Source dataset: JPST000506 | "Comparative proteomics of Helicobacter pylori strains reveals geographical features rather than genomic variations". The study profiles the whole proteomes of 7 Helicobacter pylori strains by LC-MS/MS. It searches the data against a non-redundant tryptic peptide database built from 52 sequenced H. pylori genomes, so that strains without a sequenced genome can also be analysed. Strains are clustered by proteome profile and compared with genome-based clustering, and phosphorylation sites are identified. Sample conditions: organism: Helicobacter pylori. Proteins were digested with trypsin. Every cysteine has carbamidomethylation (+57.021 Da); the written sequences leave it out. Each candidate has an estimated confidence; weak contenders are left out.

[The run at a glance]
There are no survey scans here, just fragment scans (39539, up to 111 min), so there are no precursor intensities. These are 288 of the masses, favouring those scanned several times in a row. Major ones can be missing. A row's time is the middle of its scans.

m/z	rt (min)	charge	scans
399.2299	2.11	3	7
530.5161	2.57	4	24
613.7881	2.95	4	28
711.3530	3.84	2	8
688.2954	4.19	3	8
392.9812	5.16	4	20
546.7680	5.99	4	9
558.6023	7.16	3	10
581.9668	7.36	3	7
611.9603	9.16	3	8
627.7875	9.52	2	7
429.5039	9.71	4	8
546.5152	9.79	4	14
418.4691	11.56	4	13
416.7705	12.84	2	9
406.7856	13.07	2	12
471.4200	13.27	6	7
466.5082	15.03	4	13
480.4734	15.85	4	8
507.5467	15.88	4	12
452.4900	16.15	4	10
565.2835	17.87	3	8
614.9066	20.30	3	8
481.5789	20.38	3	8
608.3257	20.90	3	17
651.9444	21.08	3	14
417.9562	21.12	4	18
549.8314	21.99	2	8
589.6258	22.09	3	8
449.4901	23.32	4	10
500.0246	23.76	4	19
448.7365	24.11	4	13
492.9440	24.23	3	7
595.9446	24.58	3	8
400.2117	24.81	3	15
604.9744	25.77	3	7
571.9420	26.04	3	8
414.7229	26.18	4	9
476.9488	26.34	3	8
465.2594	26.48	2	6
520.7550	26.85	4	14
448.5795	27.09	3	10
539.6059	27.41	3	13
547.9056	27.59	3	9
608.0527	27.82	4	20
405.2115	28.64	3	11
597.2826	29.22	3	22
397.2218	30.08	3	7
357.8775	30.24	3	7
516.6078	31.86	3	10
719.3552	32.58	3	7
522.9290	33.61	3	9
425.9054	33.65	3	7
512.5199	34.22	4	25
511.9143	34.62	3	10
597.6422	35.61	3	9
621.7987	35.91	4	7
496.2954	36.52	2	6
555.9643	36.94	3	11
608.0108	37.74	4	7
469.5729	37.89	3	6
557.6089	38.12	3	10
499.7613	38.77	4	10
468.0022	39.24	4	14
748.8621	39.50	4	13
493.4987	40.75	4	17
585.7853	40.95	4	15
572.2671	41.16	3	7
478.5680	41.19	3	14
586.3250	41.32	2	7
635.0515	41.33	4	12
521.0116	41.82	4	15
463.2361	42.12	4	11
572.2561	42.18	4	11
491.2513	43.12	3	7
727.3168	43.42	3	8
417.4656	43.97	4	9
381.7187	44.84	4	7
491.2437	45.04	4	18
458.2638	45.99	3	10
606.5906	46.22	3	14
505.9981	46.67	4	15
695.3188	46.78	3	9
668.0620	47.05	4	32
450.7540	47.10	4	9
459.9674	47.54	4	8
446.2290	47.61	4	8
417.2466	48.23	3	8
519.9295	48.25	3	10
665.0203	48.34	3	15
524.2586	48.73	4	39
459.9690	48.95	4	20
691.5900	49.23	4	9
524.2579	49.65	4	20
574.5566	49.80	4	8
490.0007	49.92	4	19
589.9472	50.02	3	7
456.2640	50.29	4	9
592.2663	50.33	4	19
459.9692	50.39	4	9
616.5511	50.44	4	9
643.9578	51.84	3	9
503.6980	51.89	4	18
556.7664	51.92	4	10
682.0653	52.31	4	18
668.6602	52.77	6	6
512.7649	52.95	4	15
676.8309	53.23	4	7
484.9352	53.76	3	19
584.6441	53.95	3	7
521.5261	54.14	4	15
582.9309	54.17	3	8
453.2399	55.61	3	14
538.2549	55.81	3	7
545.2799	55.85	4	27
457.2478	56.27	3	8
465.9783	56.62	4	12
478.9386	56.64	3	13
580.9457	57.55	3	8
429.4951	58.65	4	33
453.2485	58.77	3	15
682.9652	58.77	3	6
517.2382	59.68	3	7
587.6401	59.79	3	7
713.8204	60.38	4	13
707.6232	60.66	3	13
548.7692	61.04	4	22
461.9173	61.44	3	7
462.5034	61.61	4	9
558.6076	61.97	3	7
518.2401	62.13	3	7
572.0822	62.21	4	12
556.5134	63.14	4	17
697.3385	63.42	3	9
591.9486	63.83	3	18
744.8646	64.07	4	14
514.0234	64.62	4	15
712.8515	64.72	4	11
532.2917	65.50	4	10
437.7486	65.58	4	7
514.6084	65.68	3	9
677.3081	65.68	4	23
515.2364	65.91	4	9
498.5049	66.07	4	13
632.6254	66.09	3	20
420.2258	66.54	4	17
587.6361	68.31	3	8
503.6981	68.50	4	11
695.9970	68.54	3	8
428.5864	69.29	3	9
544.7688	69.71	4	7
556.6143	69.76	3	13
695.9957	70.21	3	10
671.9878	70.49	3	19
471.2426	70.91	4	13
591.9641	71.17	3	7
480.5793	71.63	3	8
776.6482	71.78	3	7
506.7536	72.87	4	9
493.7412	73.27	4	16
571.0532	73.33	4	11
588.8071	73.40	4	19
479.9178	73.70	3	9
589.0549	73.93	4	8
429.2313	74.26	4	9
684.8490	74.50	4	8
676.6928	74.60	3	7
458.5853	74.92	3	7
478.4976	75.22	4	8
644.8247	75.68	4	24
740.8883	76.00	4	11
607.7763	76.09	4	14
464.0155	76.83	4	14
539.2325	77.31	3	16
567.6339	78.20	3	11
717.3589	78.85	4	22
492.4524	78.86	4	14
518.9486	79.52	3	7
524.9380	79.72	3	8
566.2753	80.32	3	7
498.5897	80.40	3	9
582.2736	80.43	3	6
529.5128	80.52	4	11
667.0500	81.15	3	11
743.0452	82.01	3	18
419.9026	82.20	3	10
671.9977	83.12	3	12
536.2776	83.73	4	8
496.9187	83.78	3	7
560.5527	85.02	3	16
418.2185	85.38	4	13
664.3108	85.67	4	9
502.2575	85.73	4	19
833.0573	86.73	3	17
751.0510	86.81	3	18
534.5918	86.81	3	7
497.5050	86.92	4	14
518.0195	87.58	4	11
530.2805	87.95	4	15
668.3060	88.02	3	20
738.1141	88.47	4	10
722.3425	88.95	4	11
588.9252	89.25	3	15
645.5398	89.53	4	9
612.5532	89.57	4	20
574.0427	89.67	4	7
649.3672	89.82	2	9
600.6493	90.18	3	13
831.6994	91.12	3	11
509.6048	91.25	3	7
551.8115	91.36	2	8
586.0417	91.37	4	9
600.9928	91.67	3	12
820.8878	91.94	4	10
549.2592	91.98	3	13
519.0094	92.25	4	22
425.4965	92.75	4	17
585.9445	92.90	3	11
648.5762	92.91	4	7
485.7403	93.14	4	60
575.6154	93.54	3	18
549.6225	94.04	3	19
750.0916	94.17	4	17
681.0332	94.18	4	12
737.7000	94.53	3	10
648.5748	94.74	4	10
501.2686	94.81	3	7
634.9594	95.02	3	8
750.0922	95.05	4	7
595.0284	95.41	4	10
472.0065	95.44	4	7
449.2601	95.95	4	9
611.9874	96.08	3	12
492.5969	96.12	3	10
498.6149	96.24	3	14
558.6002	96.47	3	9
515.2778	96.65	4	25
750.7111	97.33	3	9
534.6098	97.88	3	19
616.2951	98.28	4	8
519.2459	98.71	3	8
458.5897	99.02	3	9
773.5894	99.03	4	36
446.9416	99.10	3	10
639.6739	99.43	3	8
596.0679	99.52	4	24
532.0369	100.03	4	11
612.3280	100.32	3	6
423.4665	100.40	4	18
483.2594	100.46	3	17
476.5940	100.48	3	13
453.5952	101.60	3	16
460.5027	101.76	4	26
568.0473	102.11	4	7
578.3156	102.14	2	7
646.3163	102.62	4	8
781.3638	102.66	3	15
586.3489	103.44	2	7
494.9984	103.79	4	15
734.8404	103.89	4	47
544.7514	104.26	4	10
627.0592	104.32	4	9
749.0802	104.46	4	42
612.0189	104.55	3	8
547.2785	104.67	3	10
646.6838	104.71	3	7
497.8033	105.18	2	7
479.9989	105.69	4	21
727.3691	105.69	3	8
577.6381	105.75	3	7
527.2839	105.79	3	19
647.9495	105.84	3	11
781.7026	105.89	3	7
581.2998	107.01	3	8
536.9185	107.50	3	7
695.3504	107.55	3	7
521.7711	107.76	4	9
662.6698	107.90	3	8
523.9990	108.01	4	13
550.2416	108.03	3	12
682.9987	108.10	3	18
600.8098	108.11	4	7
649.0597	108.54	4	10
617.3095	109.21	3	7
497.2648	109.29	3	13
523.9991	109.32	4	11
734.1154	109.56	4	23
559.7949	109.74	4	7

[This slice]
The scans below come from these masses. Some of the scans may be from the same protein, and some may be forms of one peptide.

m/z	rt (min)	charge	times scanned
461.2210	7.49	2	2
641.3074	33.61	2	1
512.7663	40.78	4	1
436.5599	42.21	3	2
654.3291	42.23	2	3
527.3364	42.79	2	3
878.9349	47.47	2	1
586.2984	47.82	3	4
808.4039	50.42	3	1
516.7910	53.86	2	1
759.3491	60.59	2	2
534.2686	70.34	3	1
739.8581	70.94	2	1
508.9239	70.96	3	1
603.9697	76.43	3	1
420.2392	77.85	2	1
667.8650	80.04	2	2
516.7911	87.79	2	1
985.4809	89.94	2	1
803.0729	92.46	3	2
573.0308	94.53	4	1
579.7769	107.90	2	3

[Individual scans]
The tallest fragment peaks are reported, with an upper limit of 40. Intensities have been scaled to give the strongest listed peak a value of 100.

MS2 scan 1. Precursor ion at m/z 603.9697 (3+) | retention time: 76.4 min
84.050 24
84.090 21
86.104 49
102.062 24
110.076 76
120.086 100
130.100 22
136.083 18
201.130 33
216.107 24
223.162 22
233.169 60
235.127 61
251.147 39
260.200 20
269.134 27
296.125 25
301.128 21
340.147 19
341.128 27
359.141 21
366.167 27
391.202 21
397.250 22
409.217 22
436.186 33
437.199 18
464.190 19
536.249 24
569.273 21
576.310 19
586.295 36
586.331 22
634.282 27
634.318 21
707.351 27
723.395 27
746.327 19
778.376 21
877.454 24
Fragment assignments: y3 +CEK = 436.186 | y5 +PT = 634.282 | b5 = 576.310 | b6 +M = 707.351 | b8 +AV = 877.454
Peptide: DLLPHMAVVAEPTCEK, strong
Source protein: Succinyl-diaminopimelate desuccinylase (dapE, A0AAE7PE17)

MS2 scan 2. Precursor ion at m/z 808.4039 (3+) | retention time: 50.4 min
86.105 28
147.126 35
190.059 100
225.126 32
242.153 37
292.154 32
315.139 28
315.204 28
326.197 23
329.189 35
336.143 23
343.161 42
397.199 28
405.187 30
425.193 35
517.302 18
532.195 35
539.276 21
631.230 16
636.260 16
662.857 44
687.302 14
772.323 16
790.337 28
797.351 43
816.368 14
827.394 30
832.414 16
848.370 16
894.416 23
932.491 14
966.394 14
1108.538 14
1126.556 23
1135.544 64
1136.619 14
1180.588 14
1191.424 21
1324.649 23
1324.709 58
Fragment assignments: y5 = 517.302 | y11 = 1126.556 | y13 +PT = 1324.709 | y13²⁺ = 662.857 | b1 +[Acetyl]-M[Oxidation] = 190.059 | b4 +VNE = 532.195 | b7 +VQG = 816.368 | b2-CH4SO = 225.126 | internal VQT = 329.189 | internal VNE = 343.161
Peptide: [Acetyl]-M[Oxidation]VNEVQGIGIPTSHASVQTAPTK, strong
Source protein: Flagellar protein FlaG (F7218_05205, A0A7K1P109)

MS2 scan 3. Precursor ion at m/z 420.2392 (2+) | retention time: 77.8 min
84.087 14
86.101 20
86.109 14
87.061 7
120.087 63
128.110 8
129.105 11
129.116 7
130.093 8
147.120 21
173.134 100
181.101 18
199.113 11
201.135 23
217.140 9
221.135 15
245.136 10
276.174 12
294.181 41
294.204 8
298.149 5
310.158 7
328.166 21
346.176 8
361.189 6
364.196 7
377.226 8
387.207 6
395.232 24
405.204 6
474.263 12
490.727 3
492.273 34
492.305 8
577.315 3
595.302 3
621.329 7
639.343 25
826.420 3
Fragment assignments: y2 +FK = 294.181 | y3 +T = 395.232 | y4 +P = 492.273 | y5 +F = 639.343 | y1-H2O = 129.105 | y2-H2O = 276.174 | y3-H2O = 377.226 | y4-H2O = 474.263 | y5-H2O = 621.329 | a2 = 173.134 | internal FPT-H2O = 328.166 | internal FPT = 346.176
Peptide: SLFPTFK, very strong
Source protein: Succinyl-diaminopimelate desuccinylase (dapE, A0AAE7PE17)

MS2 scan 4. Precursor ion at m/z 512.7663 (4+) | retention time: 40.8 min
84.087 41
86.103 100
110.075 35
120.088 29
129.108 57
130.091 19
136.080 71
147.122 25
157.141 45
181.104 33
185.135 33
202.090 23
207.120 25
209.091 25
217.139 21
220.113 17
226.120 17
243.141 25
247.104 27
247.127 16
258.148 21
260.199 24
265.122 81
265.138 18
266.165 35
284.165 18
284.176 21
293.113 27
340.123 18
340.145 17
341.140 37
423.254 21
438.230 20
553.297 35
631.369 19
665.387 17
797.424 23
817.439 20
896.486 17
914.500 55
Fragment assignments: y2 +HK = 284.176 | y5 +TFV = 631.369 | y7 +SV = 817.439 | y8 +P = 914.500 | b2 +AI = 185.135 | y1-NH3 = 130.091 | y2-H2O = 266.165 | y8-H2O = 896.486 | a2 = 157.141 | imm(H) = 110.075 | imm(Y) = 136.080
Peptide: AIEYAIDNDKPSVTFVHK picked at isotope +1, strong
Source protein: Isocitrate dehydrogenase [NADP] (icd, P56063)

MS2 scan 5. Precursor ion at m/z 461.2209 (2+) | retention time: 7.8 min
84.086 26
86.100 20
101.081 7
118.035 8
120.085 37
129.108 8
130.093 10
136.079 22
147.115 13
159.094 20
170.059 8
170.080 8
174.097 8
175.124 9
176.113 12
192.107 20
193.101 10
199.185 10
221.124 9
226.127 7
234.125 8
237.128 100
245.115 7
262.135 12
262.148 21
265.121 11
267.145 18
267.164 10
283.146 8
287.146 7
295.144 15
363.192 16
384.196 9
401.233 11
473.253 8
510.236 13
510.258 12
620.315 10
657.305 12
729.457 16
Fragment assignments: y1 +K = 147.115 | y2 +D = 262.135 | y3 +T = 363.192 | y4 +F = 510.258 | y5 +F = 657.305 | b2 +TY = 265.121 | y2-NH3 = 245.115 | a2 = 237.128 | a3 = 384.196 | imm(Y) = 136.079
Peptide: TYFFTDK, very strong
Source protein: ABC transporter ATP-binding protein (HG562_01770, A0AAE7TS30)

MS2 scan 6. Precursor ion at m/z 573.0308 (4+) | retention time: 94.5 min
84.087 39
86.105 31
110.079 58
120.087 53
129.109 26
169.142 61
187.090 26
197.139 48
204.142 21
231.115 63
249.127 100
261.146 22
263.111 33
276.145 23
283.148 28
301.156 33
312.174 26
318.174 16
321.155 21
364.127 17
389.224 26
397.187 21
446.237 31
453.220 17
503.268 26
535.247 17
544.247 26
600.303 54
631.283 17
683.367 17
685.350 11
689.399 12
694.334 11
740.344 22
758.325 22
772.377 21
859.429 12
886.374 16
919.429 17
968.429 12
Fragment assignments: y2 +GK = 204.142 | y3 +N = 318.174 | y4 +A = 389.224 | y5 +G = 446.237 | y6 +G = 503.268 | y7 +P = 600.303 | b8 = 919.429 | y3-NH3 = 301.156 | a2 = 249.127 | internal ATHS = 397.187
Peptide: EFAPVIFDATHSVQM[Oxidation]PGGANGK, strong
Source protein: 2-dehydro-3-deoxyphosphooctonate aldolase (kdsA, P56060)

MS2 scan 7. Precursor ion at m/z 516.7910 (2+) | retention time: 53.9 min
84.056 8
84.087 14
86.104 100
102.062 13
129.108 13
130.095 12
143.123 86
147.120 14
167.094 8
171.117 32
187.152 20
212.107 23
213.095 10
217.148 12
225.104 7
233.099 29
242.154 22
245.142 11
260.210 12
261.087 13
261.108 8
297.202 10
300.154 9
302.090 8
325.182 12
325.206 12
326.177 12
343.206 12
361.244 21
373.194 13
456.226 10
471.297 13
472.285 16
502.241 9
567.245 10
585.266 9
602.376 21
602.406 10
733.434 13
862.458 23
Fragment assignments: y3 +TIK = 361.244 | y5 +LQ = 602.376 | y6 +M = 733.434 | y7 +E = 862.458 | b2 +GL = 171.117 | b3 +E = 300.154 | y4-H2O = 471.297 | y4-NH3 = 472.285 | a2 = 143.123 | internal MLQ = 373.194
Peptide: GLEMLQTIK, very strong
Source protein: 2-dehydro-3-deoxyphosphooctonate aldolase (kdsA, P56060)

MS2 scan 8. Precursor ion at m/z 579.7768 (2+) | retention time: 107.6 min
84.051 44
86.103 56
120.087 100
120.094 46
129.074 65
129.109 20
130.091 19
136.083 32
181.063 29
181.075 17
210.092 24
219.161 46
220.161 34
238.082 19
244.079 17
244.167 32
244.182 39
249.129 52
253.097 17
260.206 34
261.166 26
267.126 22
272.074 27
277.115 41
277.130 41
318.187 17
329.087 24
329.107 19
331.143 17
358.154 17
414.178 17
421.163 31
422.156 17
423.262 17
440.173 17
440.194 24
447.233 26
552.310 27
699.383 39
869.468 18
Fragment assignments: y2 +IK = 260.206 | y3 +Y = 423.262 | y4 +E = 552.310 | y5 +F = 699.383 | y7 +GI = 869.468 | y1-NH3 = 130.091 | b2-H2O = 272.074 | b3-H2O = 329.087
Peptide: ECGIFEYIK, very strong
Source protein: Succinyl-diaminopimelate desuccinylase (dapE, A0AAE7PE17)

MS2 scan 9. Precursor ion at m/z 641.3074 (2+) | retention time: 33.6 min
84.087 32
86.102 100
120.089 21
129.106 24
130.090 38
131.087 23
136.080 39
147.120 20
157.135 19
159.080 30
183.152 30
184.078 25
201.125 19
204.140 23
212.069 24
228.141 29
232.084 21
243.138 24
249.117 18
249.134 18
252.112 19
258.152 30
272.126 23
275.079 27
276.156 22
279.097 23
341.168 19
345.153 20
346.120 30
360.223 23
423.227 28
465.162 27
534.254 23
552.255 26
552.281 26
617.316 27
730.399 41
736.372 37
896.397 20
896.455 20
Fragment assignments: y2 +KE = 276.156 | y3 +F = 423.227 | y4 +E = 552.255 | y6 +AI = 736.372 | y7 +C = 896.397 | b2 +SA = 159.080 | y2-H2O = 258.152 | y4-H2O = 534.254
Peptide: SALNCAIEFKE, very strong
Source protein: Demethylmenaquinone methyltransferase (ubiE, A0AAD1D9T5)

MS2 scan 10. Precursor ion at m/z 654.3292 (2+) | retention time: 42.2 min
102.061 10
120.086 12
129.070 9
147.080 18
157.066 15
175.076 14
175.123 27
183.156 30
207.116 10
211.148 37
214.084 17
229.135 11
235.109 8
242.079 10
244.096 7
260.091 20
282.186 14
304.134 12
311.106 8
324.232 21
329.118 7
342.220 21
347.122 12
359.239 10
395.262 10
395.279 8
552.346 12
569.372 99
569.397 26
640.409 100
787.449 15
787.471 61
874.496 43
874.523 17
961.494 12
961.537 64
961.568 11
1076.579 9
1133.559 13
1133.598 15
Fragment assignments: y1 +R = 175.123 | y3 +LA = 359.239 | y5 +PI = 569.372 | y6 +A = 640.409 | y7 +F = 787.471 | y8 +S = 874.523 | y9 +S = 961.537 | y10 +D = 1076.579 | y11 +G = 1133.598 | b2 +SS = 175.076 | b4 +GD = 347.122 | b12 = 1133.559 | y2-NH3 = 229.135 | y3-NH3 = 342.220 | y5-NH3 = 552.346 | b2-H2O = 157.066 | b3-H2O = 214.084 | b4-H2O = 329.118 | a2 = 147.080 | internal SF-CO = 207.116 | internal PI = 211.148 | internal SF = 235.109 | internal SGD-H2O = 242.079 | internal SGD = 260.091 | internal API = 282.186 | internal PIL = 324.232 | internal APIL = 395.262
Peptide: SSGDSSFAPILAR, very strong
Source protein: 2-dehydro-3-deoxyphosphooctonate aldolase (kdsA, P56060)

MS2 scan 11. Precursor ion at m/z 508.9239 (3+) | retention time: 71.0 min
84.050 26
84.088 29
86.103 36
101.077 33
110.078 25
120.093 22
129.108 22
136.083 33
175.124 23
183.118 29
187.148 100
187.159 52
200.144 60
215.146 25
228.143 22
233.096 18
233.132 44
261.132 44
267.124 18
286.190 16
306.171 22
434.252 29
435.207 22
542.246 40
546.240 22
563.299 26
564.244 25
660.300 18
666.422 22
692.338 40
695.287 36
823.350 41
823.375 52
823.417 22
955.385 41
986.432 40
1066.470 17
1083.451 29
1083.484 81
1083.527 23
Fragment assignments: y3 +MRK = 434.252 | y4 +E = 563.299 | y5 +E = 692.338 | y6 +M = 823.375 | y7 +Y = 986.432 | y8 +P = 1083.484 | y8²⁺ = 542.246 | y2-NH3 = 286.190 | y8-NH3 = 1066.470 | a2 = 187.148
Peptide: TLNLPYMEEMRK, very strong
Source protein: Cell division topological specificity factor (minE, O25099)

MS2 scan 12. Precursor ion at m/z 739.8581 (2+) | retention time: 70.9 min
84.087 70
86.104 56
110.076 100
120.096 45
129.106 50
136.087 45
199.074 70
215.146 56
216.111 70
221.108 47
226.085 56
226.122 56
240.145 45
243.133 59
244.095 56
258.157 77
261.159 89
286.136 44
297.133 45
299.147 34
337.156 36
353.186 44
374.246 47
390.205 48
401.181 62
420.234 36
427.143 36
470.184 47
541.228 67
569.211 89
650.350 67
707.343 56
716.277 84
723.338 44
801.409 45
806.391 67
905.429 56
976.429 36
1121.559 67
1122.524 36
Fragment assignments: y2 +NK = 261.159 | y3 +E = 390.205 | y5 +FL = 650.350 | b5 = 569.211 | b6 +F = 716.277 | b8 +LF = 976.429
Peptide: ACEHAFLFLENK, strong
Source protein: Demethylmenaquinone methyltransferase (ubiE, A0AAD1D9T5)

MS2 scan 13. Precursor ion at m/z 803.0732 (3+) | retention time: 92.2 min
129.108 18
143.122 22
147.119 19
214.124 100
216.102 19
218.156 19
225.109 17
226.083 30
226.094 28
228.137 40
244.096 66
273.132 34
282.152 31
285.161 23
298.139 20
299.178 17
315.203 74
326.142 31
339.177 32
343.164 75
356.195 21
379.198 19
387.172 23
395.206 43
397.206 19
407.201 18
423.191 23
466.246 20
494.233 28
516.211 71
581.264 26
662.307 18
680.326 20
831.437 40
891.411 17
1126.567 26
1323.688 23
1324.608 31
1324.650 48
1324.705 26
Relative to scan 2, this peptide measures about 15.99 Da lighter. Shared peaks include that scan's y11 and y13. Shifted by that mass: scan 2's b4 to 516.211.
Fragment assignments: y8 = 831.437 | y11 +SHA = 1126.567 | y13 +PT = 1324.705 | b2 +[Acetyl]-MV = 273.132 | b3 +N = 387.172 | b4 +E = 516.211
Peptide: [Acetyl]-MVNEVQGIGIPTSHASVQTAPTK, strong
Source protein: Flagellar protein FlaG (F7218_05205, A0A7K1P109)

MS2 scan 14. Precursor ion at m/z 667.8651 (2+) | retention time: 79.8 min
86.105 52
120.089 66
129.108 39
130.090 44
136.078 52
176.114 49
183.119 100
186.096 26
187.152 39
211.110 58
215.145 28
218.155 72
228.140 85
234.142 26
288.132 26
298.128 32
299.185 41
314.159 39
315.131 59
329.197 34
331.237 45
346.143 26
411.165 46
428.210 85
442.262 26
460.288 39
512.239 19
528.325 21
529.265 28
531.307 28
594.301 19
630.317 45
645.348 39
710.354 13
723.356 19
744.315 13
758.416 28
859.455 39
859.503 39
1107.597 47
Fragment assignments: y2 +AK = 218.155 | y3 +I = 331.237 | y4 +E = 460.288 | y5 +A = 531.307 | y6 +N = 645.348 | y7 +I = 758.416 | y8 +T = 859.503 | y10 +FT = 1107.597 | b2 +LN = 228.140 | y1-NH3 = 130.090 | y4-H2O = 442.262 | b2-NH3 = 211.110 | internal NAE = 315.131
Peptide: LNFTTINAEIAK, very strong
Source protein: Flagellar motor switch protein FliN (fliY, A0AAE7TS21)

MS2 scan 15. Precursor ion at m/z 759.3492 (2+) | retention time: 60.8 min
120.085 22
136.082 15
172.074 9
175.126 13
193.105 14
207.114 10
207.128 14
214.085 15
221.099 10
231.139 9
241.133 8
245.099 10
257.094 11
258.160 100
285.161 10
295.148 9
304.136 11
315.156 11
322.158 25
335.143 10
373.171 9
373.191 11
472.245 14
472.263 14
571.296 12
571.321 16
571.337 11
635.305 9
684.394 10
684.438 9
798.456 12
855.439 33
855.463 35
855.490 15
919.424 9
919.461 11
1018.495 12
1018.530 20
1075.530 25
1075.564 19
Fragment assignments: y2 +M[Oxidation]R = 322.158 | y5 +VVD = 635.305 | y8 +GNL = 919.461 | y2-CH4SO = 258.160 | y4-CH4SO = 472.245 | y5-CH4SO = 571.321 | y6-CH4SO = 684.394 | y7-CH4SO = 798.456 | y8-CH4SO = 855.463 | y9-CH4SO = 1018.530 | y10-CH4SO = 1075.564 | b3-H2O = 214.085
Peptide: GSSFGYGNLVVDM[Oxidation]R, weak
Source protein: 2-dehydro-3-deoxyphosphooctonate aldolase (kdsA, P56060), if the peptide is right

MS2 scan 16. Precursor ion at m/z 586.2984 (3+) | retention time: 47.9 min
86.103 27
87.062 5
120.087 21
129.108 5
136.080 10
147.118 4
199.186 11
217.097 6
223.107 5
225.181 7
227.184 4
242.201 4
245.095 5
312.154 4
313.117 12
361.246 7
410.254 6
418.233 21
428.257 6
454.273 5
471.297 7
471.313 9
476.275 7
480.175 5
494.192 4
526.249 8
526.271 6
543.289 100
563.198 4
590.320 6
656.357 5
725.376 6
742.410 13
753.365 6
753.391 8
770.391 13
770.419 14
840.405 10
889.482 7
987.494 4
Fragment assignments: y1 +K = 147.118 | y3 +TI = 361.246 | y4 +D = 476.275 | y5 +N = 590.320 | y6 +Y = 753.391 | y7 +S = 840.405 | y8 +F = 987.494 | b4 = 428.257 | b5 +D = 543.289 | b6 +I = 656.357 | b7 +N = 770.419 | b4-H2O = 410.254 | b5-NH3 = 526.271 | a2 = 242.201 | internal SYND = 480.175 | internal YNDT = 494.192
Peptide: RIGTDINFSYNDTIK, very strong
Source protein: Flagellar protein FlaG (F7218_05205, A0A7K1P109)

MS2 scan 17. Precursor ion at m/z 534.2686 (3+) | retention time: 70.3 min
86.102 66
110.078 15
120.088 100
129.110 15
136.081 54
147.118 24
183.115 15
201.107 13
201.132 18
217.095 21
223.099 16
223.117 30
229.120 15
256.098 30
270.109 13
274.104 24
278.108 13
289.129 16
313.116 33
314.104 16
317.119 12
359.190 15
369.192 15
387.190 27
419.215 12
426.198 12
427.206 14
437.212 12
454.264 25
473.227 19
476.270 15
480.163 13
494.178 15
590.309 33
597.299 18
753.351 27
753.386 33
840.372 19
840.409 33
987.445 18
Relative to scan 16, the neutral mass is about 156.09 Da lighter. Recurring here: scan 16's y1, y4, y5, y6 and y7. Moved by the same mass: scan 16's b5 to 387.190 (b4 here).
Fragment assignments: y1 +K = 147.118 | y4 +DTI = 476.270 | y5 +N = 590.309 | y6 +Y = 753.386 | y7 +S = 840.409 | y8 +F = 987.445 | b4 = 387.190 | b6-NH3 = 597.299 | a4 = 359.190 | internal GTD = 274.104
Peptide: IGTDINFSYNDTIK, very strong
Source protein: Flagellar protein FlaG (F7218_05205, A0A7K1P109)

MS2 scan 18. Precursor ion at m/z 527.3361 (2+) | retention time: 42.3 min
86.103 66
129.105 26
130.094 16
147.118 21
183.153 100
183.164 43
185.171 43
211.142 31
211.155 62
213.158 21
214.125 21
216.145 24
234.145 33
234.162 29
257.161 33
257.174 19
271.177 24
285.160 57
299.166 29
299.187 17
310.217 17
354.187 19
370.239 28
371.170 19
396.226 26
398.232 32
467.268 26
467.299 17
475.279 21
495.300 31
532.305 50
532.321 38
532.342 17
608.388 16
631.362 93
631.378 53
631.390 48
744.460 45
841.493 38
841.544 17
Fragment assignments: y1 +K = 147.118 | y2 +S = 234.145 | y5 +GAI = 475.279 | y6 +G = 532.305 | y7 +V = 631.378 | y8 +L = 744.460 | y9 +P = 841.493 | b2 +VL = 213.158 | b3 +P = 310.217 | y1-H2O = 129.105 | a2 = 185.171 | internal VGGA = 285.160 | internal GGAI = 299.166
Peptide: VLPLVGGAISK, very strong
Source protein: Demethylmenaquinone methyltransferase (ubiE, A0AAD1D9T5)

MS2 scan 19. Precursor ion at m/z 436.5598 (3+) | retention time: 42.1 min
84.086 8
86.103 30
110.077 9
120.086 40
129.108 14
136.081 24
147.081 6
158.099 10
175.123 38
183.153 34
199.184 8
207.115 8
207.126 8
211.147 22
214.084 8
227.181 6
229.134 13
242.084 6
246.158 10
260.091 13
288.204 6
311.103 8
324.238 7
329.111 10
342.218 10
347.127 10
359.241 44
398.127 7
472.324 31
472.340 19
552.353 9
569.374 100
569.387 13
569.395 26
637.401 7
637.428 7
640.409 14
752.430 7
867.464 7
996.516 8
Same neutral mass as scan 10, in a different charge state and at about the same time. Recurring here: that scan's b4, y1, y3, y5 and y6.
Fragment assignments: y1 +R = 175.123 | y2 +A = 246.158 | y3 +L = 359.241 | y4 +I = 472.324 | y5 +P = 569.374 | y6 +A = 640.409 | b4 = 347.127 | y1-NH3 = 158.099 | y2-NH3 = 229.134 | y3-NH3 = 342.218 | y5-NH3 = 552.353 | b3-H2O = 214.084 | b4-H2O = 329.111 | a2 = 147.081 | internal PI-CO = 183.153 | internal PI = 211.147 | internal SGD = 260.091
Peptide: SSGDSSFAPILAR, very strong
Source protein: 2-dehydro-3-deoxyphosphooctonate aldolase (kdsA, P56060)

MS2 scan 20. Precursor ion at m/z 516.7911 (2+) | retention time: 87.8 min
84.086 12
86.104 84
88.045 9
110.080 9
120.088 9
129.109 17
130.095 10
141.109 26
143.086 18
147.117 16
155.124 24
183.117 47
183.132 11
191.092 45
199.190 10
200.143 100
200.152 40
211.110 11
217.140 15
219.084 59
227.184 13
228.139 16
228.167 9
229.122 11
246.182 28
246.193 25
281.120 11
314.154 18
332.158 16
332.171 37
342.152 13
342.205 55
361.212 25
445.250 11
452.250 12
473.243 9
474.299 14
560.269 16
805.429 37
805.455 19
Fragment assignments: y1 +K = 147.117 | y2 +V = 246.182 | y3 +D = 361.212 | y4 +L = 474.299 | y7 +SML = 805.455 | b2 +NI = 228.139 | b2-NH3 = 211.110 | a2 = 200.143 | internal ISM-H2O = 314.154 | internal ISM = 332.171 | internal LLD = 342.205 | internal ISML = 445.250 | internal MLLD = 473.243
Peptide: NISMLLDVK, very strong
Source protein: Flagellar motor switch protein FliN (fliY, A0AAE7TS21)

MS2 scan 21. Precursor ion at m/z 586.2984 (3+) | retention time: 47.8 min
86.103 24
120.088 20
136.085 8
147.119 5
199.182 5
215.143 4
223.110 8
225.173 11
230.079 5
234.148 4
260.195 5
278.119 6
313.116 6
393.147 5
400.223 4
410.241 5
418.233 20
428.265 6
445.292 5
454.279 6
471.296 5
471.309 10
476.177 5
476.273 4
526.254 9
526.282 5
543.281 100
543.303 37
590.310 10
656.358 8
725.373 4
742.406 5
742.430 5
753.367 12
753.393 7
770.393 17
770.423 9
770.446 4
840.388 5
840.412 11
Same precursor as scan 16 and at about the same time. Recurring here: that scan's b4, b5, b6, b7, y4, y5 and y7.
Fragment assignments: y2 +IK = 260.195 | y4 +DT = 476.273 | y5 +N = 590.310 | y6 +Y = 753.367 | y7 +S = 840.412 | b4 = 428.265 | b5 +D = 543.281 | b6 +I = 656.358 | b7 +N = 770.423 | b4-H2O = 410.241 | b5-NH3 = 526.254 | b7-NH3 = 753.393 | a7 = 742.406 | internal ND = 230.079
Peptide: RIGTDINFSYNDTIK, very strong
Source protein: Flagellar protein FlaG (F7218_05205, A0A7K1P109)

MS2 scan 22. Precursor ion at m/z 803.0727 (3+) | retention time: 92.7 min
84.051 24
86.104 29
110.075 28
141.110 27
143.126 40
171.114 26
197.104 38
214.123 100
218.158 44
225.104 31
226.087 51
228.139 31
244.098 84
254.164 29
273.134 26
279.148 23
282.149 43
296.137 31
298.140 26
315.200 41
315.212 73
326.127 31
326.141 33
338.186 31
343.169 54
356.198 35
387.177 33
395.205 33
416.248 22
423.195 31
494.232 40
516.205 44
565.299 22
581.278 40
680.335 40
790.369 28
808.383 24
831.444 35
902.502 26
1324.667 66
The same precursor as scan 13. Recurring here: that scan's b2, b3, b4 and y8.
Fragment assignments: y4 = 416.248 | y8 = 831.444 | y9 +A = 902.502 | y13 = 1324.667 | b2 +[Acetyl]-MV = 273.134 | b3 +N = 387.177 | b4 +E = 516.205
Peptide: [Acetyl]-MVNEVQGIGIPTSHASVQTAPTK, strong
Source protein: Flagellar protein FlaG (F7218_05205, A0A7K1P109)

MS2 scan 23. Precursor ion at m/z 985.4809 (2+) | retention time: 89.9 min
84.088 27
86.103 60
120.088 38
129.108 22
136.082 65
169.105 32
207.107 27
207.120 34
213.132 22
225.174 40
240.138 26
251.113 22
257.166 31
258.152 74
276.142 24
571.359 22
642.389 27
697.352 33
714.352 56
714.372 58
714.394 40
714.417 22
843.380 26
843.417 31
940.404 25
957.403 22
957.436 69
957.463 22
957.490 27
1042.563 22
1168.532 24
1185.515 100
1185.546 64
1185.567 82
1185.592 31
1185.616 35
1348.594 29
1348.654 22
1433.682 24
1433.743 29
Fragment assignments: b6 = 714.372 | b7 +E = 843.417 | b8 +N = 957.463 | b10 +ID = 1185.567 | b11 +Y = 1348.654 | b6-NH3 = 697.352 | b10-NH3 = 1168.532
Peptide: RLETVDENIDYLSFQK, strong
Source protein: ABC transporter ATP-binding protein (HG562_01770, A0AAE7TS30)

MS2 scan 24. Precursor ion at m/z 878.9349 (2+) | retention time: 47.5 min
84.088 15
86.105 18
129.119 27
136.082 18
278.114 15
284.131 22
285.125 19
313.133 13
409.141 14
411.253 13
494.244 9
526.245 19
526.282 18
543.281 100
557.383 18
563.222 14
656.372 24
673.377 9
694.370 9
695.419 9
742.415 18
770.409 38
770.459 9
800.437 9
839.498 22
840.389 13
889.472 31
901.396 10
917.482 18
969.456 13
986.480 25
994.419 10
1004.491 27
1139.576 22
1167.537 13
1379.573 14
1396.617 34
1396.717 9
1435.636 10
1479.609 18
Same neutral mass as scan 16, in a different charge state and at about the same time. The peaks in common include scan 16's b5, b6, b7 and y7.
Fragment assignments: y7 = 840.389 | y8²⁺ +F = 494.244 | b5 = 543.281 | b6 +I = 656.372 | b7 +N = 770.409 | b8 +F = 917.482 | b9 +S = 1004.491 | b10 +Y = 1167.537 | b12 +ND = 1396.617 | y8-H2O = 969.456 | b5-NH3 = 526.245 | b9-H2O = 986.480 | b12-NH3 = 1379.573 | b13-H2O = 1479.609 | a1 = 129.119 | a7 = 742.415 | a8 = 889.472 | a10 = 1139.576 | internal YN = 278.114
Peptide: RIGTDINFSYNDTIK, very strong
Source protein: Flagellar protein FlaG (F7218_05205, A0A7K1P109)

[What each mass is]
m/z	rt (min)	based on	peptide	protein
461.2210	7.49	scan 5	TYFFTDK	ABC transporter ATP-binding protein (A0AAE7TS30)
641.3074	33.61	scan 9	SALNCAIEFKE	ubiE
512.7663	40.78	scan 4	AIEYAIDNDKPSVTFVHK picked at isotope +1	icd
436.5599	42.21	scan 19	SSGDSSFAPILAR	kdsA
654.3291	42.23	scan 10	SSGDSSFAPILAR	kdsA
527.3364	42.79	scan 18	VLPLVGGAISK	ubiE
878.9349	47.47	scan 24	RIGTDINFSYNDTIK	Flagellar protein FlaG (A0A7K1P109)
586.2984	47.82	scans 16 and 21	RIGTDINFSYNDTIK	Flagellar protein FlaG (A0A7K1P109)
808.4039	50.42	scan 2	[Acetyl]-M[Oxidation]VNEVQGIGIPTSHASVQTAPTK	Flagellar protein FlaG (A0A7K1P109)
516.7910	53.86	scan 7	GLEMLQTIK	kdsA
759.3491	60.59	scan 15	GSSFGYGNLVVDM[Oxidation]R (uncertain)	kdsA, if the peptide is right
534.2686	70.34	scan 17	IGTDINFSYNDTIK	Flagellar protein FlaG (A0A7K1P109)
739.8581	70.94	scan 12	ACEHAFLFLENK	ubiE
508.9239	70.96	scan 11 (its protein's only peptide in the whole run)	TLNLPYMEEMRK	minE (rests on one peptide)
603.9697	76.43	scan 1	DLLPHMAVVAEPTCEK	dapE
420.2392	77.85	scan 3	SLFPTFK	dapE
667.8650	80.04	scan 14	LNFTTINAEIAK	fliY
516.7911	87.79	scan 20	NISMLLDVK	fliY
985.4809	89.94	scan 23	RLETVDENIDYLSFQK	ABC transporter ATP-binding protein (A0AAE7TS30)
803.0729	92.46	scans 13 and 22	[Acetyl]-MVNEVQGIGIPTSHASVQTAPTK	Flagellar protein FlaG (A0A7K1P109)
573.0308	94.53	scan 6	EFAPVIFDATHSVQM[Oxidation]PGGANGK	kdsA
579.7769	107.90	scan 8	ECGIFEYIK	dapE

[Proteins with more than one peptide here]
- Scans 1, 3 and 8: 3 peptides of Succinyl-diaminopimelate desuccinylase (dapE, A0AAE7PE17). These scans cover residues 20-35 and 170-185 of its 393 residues.
- Scans 2, 13, 16, 17, 21, 22 and 24: 3 peptides of Flagellar protein FlaG (F7218_05205, A0A7K1P109). These scans cover residues 1-23 and 63-77 of its 119 residues.
- Scans 5 and 23: 2 peptides of ABC transporter ATP-binding protein (HG562_01770, A0AAE7TS30). These scans cover residues 10-16 and 269-284 of its 287 residues.
- Scans 6, 7, 10 and 19: 3 peptides of 2-dehydro-3-deoxyphosphooctonate aldolase (kdsA, P56060). These scans cover residues 69-77 and 194-228 of its 276 residues. Scan 15 may belong here too.
- Scans 9, 12 and 18: 3 peptides of Demethylmenaquinone methyltransferase (ubiE, A0AAD1D9T5). These scans cover residues 42-53, 75-85 and 182-192 of its 243 residues.
- Scans 14 and 20: 2 peptides of Flagellar motor switch protein FliN (fliY, A0AAE7TS21). These scans cover residues 121-132 and 215-223 of its 299 residues.